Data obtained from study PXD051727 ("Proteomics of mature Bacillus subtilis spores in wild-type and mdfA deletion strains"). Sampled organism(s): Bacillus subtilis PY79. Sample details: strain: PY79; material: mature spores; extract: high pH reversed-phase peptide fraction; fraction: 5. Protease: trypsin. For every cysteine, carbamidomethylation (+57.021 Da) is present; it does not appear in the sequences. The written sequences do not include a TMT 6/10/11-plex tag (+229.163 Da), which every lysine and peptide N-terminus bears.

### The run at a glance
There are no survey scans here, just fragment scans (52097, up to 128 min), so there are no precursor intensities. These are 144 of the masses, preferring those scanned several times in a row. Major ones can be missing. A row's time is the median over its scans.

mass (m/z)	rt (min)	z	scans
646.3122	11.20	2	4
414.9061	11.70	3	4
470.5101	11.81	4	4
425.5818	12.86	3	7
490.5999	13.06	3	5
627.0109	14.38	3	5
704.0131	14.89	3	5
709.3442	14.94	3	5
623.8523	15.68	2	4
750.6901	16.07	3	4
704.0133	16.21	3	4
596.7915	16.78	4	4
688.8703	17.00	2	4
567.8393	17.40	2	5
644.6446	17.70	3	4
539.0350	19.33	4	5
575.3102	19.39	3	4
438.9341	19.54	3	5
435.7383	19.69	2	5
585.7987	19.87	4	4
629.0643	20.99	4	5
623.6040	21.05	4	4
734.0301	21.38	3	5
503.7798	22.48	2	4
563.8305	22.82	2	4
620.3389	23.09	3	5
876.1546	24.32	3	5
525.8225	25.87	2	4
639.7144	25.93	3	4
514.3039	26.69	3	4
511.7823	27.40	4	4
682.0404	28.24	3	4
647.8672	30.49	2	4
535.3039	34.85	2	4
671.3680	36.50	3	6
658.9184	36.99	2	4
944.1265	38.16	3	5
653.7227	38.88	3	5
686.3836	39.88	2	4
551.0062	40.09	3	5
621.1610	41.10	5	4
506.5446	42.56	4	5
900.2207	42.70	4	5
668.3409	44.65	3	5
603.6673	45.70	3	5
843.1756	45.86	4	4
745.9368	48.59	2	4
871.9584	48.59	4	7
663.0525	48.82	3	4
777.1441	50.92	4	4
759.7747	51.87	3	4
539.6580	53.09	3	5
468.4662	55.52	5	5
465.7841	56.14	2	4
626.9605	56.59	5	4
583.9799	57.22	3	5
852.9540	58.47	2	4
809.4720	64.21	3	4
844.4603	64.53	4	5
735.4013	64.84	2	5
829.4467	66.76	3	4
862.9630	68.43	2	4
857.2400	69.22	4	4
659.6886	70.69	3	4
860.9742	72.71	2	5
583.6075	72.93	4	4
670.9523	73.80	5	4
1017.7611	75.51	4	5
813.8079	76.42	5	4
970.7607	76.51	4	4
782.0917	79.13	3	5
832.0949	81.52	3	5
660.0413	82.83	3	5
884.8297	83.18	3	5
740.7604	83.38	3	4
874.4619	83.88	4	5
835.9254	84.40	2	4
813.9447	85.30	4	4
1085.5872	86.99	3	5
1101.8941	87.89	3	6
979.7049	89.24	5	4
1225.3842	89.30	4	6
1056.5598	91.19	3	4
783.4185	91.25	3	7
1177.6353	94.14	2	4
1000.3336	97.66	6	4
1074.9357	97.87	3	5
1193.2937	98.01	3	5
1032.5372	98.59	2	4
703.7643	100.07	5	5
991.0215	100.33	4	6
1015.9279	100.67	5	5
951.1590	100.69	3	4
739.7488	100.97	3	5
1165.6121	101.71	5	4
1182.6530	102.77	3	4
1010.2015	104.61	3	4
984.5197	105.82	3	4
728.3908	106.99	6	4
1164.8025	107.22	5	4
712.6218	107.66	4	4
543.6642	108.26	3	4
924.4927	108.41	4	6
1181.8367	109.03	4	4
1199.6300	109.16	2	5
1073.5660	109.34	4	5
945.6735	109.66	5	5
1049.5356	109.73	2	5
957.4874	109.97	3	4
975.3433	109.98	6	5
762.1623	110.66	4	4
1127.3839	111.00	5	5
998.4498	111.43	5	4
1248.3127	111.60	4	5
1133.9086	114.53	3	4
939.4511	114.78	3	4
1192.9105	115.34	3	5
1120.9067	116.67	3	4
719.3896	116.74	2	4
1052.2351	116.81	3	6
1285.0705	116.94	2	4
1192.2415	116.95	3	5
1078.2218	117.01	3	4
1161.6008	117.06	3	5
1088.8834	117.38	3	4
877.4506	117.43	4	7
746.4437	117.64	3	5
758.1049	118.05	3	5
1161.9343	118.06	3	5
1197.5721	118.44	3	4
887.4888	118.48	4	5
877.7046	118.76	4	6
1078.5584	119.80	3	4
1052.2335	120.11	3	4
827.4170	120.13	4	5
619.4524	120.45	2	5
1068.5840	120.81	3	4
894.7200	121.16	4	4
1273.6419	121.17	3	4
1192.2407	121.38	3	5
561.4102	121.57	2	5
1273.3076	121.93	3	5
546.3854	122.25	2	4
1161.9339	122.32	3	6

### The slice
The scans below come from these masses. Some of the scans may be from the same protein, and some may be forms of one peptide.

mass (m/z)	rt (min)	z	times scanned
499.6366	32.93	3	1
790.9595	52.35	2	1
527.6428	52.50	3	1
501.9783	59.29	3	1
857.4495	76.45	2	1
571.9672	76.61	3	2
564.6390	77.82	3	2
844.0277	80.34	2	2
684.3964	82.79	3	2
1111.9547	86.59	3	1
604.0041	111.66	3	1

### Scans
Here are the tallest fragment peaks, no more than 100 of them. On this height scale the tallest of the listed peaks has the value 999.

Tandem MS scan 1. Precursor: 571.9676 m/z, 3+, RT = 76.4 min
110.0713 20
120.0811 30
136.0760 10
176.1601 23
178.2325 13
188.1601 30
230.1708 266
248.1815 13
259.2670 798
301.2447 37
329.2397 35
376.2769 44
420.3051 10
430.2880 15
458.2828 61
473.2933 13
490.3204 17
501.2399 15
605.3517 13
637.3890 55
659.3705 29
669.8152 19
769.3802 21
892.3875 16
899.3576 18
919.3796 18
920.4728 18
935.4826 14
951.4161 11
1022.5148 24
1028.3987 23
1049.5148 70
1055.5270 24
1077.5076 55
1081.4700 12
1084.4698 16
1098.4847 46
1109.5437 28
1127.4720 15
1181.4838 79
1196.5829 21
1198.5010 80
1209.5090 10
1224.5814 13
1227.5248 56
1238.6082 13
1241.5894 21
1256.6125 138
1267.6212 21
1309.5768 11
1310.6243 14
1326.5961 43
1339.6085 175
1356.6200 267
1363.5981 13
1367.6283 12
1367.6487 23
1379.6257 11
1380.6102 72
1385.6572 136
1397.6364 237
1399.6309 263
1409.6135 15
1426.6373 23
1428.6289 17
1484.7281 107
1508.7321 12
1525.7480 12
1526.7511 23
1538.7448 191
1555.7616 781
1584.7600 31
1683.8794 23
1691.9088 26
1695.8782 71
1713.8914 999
Annotated peaks:
ion	m/z
y1	376.2769
y2	490.3204
y3	637.3890
y5	935.4826
y6	1022.5148
y7	1109.5437
y8	1256.6125
y9	1385.6572
b1	329.2397
b2	458.2828
b3	605.3517
b7	1077.5076
b8	1224.5814
y2-NH3	473.2933
y8-H2O	1238.6082
y9-H2O	1367.6487
a1	301.2447
a2	430.2880
a7	1049.5148
a8	1196.5829
prec	1713.8914
imm. F	120.0811
cleaved tag	230.1708
Rank 1: VEFSSFEFNK, carrying a sodium ion in place of a proton (+21.982 Da) at an undetermined site - 40% or another sequence or form - 60%
Protein: Sporulation protein YdcC (ydcC, P96619), if the peptide is right

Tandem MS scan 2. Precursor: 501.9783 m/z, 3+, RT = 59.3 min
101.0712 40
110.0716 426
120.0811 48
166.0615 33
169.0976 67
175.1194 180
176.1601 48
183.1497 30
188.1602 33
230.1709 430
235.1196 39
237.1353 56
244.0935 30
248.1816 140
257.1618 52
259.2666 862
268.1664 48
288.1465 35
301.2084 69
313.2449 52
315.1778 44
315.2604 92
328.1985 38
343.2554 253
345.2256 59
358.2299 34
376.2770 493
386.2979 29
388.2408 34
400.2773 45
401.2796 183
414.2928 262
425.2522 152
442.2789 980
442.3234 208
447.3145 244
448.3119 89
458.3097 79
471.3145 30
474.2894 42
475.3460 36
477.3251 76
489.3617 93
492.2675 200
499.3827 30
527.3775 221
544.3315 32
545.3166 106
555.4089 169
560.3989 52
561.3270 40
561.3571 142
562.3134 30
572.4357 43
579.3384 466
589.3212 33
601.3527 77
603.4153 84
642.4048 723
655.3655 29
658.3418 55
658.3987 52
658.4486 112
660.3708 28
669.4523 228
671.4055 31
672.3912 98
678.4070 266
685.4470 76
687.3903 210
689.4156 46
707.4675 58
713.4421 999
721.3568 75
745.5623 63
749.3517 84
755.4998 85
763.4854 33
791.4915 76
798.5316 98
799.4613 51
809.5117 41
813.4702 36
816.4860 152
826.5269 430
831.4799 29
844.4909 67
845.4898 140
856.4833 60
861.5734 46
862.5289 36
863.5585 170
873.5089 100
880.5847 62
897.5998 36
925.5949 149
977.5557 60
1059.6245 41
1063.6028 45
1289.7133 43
Annotated peaks:
ion	m/z
y1	175.1194
y3	345.2256
y4	442.2789
y5	579.3384
y6	678.4070
y7	791.4915
y8	862.5289
y9	977.5557
b1	343.2554
b2	414.2928
b3	527.3775
b4	642.4048
b5	713.4421
b6	826.5269
b7	925.5949
y2-NH3	257.1618
y3-NH3	328.1985
y4-NH3	425.2522
y5-NH3	562.3134
a1	315.2604
a2	386.2979
a3	499.3827
a5	685.4470
a6	798.5316
a7	897.5998
internal PA	169.0976
internal HP	235.1196
internal VH	237.1353
internal PAV	268.1664
imm. H	110.0716
cleaved tag	230.1709
Rank 1: LALN(deam)AIVHPAVR - 99%
Protein: Dephospho-CoA kinase (coaE, O34932)

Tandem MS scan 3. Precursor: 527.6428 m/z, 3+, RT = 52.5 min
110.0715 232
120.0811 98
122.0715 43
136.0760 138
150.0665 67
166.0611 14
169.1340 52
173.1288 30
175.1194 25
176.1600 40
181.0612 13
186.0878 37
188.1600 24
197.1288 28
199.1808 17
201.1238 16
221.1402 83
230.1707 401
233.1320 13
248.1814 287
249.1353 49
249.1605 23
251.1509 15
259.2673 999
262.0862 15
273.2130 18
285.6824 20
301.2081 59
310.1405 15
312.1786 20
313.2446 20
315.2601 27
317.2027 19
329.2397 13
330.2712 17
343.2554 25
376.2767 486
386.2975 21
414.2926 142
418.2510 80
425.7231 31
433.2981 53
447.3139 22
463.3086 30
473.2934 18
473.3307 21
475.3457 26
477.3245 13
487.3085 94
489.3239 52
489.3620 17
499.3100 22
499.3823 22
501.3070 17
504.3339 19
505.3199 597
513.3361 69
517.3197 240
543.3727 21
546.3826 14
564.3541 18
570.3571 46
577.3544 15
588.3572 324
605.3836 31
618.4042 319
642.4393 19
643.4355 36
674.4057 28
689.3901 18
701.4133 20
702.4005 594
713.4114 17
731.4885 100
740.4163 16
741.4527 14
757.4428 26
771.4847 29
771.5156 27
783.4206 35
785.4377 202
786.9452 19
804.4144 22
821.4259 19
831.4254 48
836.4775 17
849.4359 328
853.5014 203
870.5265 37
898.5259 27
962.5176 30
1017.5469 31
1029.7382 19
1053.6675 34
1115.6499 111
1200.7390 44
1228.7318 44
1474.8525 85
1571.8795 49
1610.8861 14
Annotated peaks:
ion	m/z
y1	376.2767
y2	505.3199
y3	618.4042
y4	731.4885
b1	317.2027
b2	418.2510
b3	517.3197
b4	588.3572
b5	702.4005
b6	849.4359
b7	962.5176
y2-H2O	487.3085
b3-H2O	499.3100
b6-CH4SO	785.4377
b6-H2O	831.4254
b7-CH4SO	898.5259
a3	489.3239
a5	674.4057
internal TV-CO	173.1288
internal AN	186.0878
internal TV	201.1238
internal NM(ox)	262.0862
cleaved tag	230.1707
Rank 1: STVANM(ox)LIEK with an M+1 precursor - 99%
Protein: Dephospho-CoA kinase (coaE, O34932)

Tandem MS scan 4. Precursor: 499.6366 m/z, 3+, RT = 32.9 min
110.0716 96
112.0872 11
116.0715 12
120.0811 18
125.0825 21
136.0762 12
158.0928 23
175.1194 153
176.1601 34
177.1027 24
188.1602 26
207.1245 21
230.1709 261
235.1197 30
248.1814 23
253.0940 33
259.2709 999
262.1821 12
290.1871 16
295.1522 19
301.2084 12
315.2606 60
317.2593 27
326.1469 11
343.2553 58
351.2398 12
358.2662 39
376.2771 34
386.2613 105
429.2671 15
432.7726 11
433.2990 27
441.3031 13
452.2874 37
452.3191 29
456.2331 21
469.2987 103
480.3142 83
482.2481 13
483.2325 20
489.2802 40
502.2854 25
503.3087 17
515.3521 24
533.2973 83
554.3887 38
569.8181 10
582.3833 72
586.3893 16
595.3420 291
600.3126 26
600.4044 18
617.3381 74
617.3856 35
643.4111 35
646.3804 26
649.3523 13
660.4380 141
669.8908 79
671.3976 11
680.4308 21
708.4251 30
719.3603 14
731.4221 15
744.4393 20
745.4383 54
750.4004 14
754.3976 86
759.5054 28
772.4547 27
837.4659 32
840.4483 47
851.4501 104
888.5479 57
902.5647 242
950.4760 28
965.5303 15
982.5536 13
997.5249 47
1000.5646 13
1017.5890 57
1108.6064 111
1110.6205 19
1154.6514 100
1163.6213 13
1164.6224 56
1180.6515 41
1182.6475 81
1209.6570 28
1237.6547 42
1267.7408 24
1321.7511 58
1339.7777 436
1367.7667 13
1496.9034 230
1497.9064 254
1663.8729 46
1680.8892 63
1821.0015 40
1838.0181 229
Annotated peaks:
ion	m/z
y1	175.1194
y4	660.4380
y6	902.5647
y7	1017.5890
y8	1154.6514
b1	343.2553
b2	480.3142
b3	595.3420
b4	708.4251
b5	837.4659
b7	965.5303
y1-NH3	158.0928
y2-NH3	515.3521
y3-NH3	586.3893
y4-NH3	643.4111
y5-NH3	772.4547
y7-NH3	1000.5646
a1	315.2606
a2	452.3191
a4	680.4308
prec	1496.9034
imm. H	110.0716
imm. R-NH3	112.0872
cleaved tag	230.1709
prec isotope	1497.9064
Rank 1: LHDLEGAKR - 99%
Protein: S-ribosylhomocysteine lyase (luxS, O34667)
Probably mixed in: GVM(ox)IPHQNVTR, 3+, precursor 499.61. Ions: b2 386.2613, y4 489.2802, b3 533.2973, y5 617.3381, b4 646.3804, y6 754.3976, y7 851.4501

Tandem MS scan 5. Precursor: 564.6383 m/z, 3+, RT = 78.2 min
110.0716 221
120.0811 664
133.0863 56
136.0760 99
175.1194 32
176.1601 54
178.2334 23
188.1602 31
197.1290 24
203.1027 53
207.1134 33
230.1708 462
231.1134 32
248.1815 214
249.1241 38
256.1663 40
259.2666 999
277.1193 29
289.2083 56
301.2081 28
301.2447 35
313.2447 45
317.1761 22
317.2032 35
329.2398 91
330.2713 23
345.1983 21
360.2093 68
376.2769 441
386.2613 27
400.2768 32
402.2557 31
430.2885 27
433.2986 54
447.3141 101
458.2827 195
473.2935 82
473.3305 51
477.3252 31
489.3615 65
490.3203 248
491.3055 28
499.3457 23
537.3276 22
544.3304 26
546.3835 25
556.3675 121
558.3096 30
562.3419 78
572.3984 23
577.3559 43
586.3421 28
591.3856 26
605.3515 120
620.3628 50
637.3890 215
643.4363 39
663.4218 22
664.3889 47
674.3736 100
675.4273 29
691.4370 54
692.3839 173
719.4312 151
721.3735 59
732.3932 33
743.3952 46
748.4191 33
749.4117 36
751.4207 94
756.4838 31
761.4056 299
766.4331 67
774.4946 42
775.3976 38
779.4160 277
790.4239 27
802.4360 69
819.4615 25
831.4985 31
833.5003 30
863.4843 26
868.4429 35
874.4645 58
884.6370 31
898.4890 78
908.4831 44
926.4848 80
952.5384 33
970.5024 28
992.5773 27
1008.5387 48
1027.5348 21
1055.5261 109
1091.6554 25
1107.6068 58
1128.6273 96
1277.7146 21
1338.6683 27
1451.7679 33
Annotated peaks:
ion	m/z
y1	376.2769
y2	490.3203
y3	637.3890
y4	766.4331
b1	329.2398
b2	458.2827
b3	605.3515
b4	692.3839
b5	779.4160
b6	926.4848
b7	1055.5261
y2-NH3	473.2935
y3-NH3	620.3628
y4-H2O	748.4191
y4-NH3	749.4117
b4-H2O	674.3736
b5-H2O	761.4056
b6-H2O	908.4831
a1	301.2447
a2	430.2885
a3	577.3559
a4	664.3889
a5	751.4207
a6	898.4890
a7	1027.5348
internal EF-CO	249.1241
internal EF	277.1193
imm. F	120.0811
cleaved tag	230.1708
Rank 1: VEFSSFEFNK - 99%
Protein: Sporulation protein YdcC (ydcC, P96619)

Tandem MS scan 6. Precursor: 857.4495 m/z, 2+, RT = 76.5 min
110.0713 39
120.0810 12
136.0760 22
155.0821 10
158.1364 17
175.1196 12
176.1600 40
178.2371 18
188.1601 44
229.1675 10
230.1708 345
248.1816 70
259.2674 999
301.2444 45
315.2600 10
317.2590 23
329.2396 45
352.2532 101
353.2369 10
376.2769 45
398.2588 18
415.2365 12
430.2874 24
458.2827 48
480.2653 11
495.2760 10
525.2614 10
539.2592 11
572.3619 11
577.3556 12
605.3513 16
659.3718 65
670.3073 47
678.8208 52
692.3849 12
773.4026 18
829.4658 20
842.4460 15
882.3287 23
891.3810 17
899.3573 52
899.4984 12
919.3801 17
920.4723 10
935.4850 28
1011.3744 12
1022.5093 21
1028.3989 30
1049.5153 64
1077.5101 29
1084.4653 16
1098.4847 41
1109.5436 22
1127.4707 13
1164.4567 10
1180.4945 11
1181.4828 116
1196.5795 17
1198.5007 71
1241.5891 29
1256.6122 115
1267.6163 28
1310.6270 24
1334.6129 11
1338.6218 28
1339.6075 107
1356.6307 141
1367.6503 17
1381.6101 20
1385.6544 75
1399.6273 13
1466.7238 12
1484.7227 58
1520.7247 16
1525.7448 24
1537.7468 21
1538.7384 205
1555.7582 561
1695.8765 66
Annotated peaks:
ion	m/z
y1	376.2769
y5	935.4850
y6	1022.5093
y7	1109.5436
y8	1256.6122
y9	1385.6544
b1	329.2396
b2	458.2827
b3	605.3513
b4	692.3849
b7	1077.5101
b9	1338.6218
y9-H2O	1367.6503
a1	301.2444
a2	430.2874
a3	577.3556
a7	1049.5153
a9	1310.6270
imm. F	120.0810
cleaved tag	230.1708
Rank 1: VEFSSFEFNK with a sodium ion in place of a proton (+21.982 Da); the site is not settled - 40% or another sequence or form - 60%
Protein: Sporulation protein YdcC (ydcC, P96619), if the peptide is right

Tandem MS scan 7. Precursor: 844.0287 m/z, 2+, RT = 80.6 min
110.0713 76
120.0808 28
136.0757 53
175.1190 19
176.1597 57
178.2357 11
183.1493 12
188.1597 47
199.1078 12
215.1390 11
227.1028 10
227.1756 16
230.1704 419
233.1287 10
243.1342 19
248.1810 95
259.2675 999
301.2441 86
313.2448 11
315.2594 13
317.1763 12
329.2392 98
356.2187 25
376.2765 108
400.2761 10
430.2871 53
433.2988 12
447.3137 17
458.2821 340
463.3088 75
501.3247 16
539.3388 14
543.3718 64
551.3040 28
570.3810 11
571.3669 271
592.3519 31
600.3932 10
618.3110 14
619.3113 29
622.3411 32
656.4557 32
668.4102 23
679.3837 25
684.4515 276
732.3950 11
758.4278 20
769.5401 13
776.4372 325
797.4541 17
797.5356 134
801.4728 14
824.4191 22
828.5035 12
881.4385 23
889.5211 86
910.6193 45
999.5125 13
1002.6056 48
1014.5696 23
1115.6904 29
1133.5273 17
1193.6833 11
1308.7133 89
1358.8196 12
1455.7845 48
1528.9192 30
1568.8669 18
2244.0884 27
Annotated peaks:
ion	m/z
y1	376.2765
y2	463.3088
y3	592.3519
y4	679.3837
y5	776.4372
y6	889.5211
y7	1002.6056
y8	1115.6904
b1	329.2392
b2	458.2821
b3	571.3669
b4	684.4515
b5	797.5356
b6	910.6193
y5-H2O	758.4278
a1	301.2441
a2	430.2871
a3	543.3718
a4	656.4557
a5	769.5401
internal EI-CO	215.1390
internal II	227.1756
internal EI	243.1342
internal EII	356.2187
cleaved tag	230.1704
Rank 1: VEIIILPSESK with an M+1 precursor - 90%
Protein: Uncharacterized protein YtxO (ytxO, P46916)

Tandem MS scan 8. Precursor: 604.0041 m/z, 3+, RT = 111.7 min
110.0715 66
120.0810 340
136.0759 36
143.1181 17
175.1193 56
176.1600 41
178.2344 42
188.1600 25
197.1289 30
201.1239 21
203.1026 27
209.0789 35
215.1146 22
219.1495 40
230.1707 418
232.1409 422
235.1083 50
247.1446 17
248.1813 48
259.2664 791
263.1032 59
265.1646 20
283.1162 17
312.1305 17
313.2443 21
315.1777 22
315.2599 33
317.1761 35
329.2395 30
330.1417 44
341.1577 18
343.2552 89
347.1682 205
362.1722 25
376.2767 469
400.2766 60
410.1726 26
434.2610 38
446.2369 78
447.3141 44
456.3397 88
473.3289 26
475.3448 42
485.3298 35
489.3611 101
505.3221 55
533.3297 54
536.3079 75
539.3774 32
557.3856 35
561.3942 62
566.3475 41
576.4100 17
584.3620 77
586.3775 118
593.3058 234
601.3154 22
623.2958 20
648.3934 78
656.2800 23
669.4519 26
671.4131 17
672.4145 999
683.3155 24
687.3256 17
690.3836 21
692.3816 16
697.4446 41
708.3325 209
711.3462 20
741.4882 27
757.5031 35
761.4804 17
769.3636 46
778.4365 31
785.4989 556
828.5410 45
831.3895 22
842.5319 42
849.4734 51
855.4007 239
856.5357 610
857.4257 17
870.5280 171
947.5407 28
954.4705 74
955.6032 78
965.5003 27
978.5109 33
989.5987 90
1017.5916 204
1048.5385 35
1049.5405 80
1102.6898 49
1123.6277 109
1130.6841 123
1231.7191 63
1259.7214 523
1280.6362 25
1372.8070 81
Annotated peaks:
ion	m/z
y1	175.1193
y2	232.1409
y3	347.1682
y4	446.2369
y5	593.3058
y6	708.3325
y7	855.4007
y8	954.4705
b1	343.2552
b2	456.3397
b3	557.3856
b4	672.4145
b5	785.4989
b6	856.5357
b7	955.6032
y2-NH3	215.1146
y3-NH3	330.1417
b3-H2O	539.3774
a1	315.2599
a5	757.5031
a6	828.5410
internal VF-CO	219.1495
internal FD-CO	235.1083
internal VF	247.1446
internal FD	263.1032
internal VFD	362.1722
internal FDF	410.1726
imm. F	120.0810
cleaved tag	230.1707
Rank 1: LITDLAVFDFVN(deam)GR - 99%
Protein: Probable succinyl-CoA:3-ketoacid coenzyme A transferase subunit B (scoB, P42316)

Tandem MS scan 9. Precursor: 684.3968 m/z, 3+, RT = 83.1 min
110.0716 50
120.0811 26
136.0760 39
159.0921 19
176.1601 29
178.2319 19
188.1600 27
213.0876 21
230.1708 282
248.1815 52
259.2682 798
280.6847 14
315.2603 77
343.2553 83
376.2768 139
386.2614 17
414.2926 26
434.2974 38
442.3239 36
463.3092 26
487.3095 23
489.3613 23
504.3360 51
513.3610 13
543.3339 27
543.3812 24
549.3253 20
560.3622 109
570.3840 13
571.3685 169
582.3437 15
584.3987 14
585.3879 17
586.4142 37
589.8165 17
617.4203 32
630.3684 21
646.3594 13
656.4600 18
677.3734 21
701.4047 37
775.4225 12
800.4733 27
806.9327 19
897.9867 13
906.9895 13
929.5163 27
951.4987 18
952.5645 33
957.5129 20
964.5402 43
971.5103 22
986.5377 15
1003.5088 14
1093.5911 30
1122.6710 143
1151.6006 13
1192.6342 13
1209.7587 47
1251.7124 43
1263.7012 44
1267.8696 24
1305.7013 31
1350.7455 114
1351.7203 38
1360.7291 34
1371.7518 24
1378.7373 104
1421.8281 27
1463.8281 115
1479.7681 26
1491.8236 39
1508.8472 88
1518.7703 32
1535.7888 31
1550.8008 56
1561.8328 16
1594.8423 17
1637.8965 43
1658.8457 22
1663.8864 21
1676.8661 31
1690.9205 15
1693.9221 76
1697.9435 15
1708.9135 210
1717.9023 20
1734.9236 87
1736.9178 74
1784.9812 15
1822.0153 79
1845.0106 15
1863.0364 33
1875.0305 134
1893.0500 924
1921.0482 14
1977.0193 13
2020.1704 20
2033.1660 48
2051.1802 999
Annotated peaks: no assignments
Rank 1: unknown

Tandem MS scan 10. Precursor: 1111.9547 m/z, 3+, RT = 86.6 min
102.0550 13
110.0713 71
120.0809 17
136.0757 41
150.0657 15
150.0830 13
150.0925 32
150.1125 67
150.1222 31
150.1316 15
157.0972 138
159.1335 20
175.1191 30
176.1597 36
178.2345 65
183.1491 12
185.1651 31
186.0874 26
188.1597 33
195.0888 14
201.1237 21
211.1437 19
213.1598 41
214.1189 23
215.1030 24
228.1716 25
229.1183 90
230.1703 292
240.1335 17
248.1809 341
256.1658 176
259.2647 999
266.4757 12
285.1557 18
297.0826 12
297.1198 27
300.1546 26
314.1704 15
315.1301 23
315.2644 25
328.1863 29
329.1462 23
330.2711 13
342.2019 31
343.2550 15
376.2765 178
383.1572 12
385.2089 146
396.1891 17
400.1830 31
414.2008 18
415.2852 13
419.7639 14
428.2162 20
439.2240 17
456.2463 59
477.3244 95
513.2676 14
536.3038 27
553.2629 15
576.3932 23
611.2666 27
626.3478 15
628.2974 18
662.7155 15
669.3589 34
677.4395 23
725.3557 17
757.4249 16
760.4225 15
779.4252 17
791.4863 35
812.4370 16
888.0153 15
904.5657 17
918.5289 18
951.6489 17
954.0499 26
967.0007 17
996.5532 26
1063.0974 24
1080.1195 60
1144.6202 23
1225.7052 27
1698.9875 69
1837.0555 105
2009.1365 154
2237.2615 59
Annotated peaks: no assignments
Rank 1: no reliable match

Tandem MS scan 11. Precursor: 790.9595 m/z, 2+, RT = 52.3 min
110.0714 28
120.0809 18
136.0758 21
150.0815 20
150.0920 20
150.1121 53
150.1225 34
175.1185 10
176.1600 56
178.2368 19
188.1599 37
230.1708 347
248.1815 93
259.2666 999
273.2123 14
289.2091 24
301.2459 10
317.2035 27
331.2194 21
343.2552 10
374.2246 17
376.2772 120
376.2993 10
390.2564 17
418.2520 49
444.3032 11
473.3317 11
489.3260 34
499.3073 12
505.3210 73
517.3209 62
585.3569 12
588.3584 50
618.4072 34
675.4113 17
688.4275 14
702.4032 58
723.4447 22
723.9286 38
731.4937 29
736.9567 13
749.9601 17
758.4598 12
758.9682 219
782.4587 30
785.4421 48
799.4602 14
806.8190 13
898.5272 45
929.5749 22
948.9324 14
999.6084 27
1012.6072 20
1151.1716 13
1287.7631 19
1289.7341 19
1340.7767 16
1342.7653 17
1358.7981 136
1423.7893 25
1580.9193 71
Annotated peaks:
ion	m/z
y1	376.2772
y2	505.3210
y3	618.4072
y4	731.4937
b1	317.2035
b2	418.2520
b3	517.3209
b4	588.3584
b5	702.4032
y7-CH4SO	999.6084
b3-H2O	499.3073
b6-CH4SO	785.4421
b7-CH4SO	898.5272
a1	289.2091
a2	390.2564
a3	489.3260
prec-CH4SO++	758.4598
cleaved tag	230.1708
prec-CH4SO++ isotope	758.9682
Rank 1: STVANM(ox)LIEK with an M+1 precursor - 99%
Protein: Dephospho-CoA kinase (coaE, O34932)

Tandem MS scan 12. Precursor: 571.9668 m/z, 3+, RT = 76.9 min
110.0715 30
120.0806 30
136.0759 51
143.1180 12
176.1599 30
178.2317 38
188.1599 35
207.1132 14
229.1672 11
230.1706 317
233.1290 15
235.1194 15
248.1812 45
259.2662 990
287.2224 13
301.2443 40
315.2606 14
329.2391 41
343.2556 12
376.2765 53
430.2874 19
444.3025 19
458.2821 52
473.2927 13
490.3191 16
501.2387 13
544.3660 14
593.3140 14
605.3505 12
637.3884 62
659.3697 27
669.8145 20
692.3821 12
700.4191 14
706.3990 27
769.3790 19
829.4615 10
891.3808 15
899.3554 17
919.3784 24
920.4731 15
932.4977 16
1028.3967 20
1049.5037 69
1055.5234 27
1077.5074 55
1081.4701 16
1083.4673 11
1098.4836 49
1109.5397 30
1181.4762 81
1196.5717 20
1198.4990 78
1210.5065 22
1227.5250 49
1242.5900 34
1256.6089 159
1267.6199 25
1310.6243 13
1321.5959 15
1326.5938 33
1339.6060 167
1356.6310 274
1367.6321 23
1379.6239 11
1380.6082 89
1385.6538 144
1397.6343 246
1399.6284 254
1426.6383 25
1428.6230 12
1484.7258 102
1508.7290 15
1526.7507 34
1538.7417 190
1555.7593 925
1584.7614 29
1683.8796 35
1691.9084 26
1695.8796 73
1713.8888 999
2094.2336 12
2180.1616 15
Annotated peaks:
ion	m/z
y1	376.2765
y2	490.3191
y3	637.3884
y7	1109.5397
y8	1256.6089
y9	1385.6538
b1	329.2391
b2	458.2821
b3	605.3505
b4	692.3821
b7	1077.5074
y2-NH3	473.2927
b9-NH3	1321.5959
a1	301.2443
a2	430.2874
prec	1713.8888
imm. F	120.0806
cleaved tag	230.1706
Rank 1: VEFSSFEFNK + a sodium ion in place of a proton (+21.982 Da) (site open) - 40% or another sequence or form - 60%
Protein: Sporulation protein YdcC (ydcC, P96619), if the peptide is right

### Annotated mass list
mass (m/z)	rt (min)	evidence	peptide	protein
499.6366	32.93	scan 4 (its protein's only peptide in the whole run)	LHDLEGAKR	luxS (rests on one peptide)
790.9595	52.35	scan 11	STVANM(ox)LIEK with an M+1 precursor	coaE
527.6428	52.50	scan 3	STVANM(ox)LIEK with an M+1 precursor	coaE
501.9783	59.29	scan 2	LALN(deam)AIVHPAVR	coaE
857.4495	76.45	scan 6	VEFSSFEFNK with a sodium ion in place of a proton (+21.982 Da); the site is not settled (only a guess)	ydcC, if the peptide is right
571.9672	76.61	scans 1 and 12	VEFSSFEFNK plus a sodium ion in place of a proton (+21.982 Da), site not determined (only a guess)	ydcC, if the peptide is right
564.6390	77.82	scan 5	VEFSSFEFNK	ydcC
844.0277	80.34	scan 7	VEIIILPSESK with an M+1 precursor	ytxO
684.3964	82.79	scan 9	unknown	-
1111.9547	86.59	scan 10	unknown	-
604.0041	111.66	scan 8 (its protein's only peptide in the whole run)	LITDLAVFDFVN(deam)GR	scoB (rests on one peptide)

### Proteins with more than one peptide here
- Scans 2, 3 and 11: 2 peptides of Dephospho-CoA kinase (coaE, O34932). These scans cover residues 16-25 and 82-93 of its 197 residues.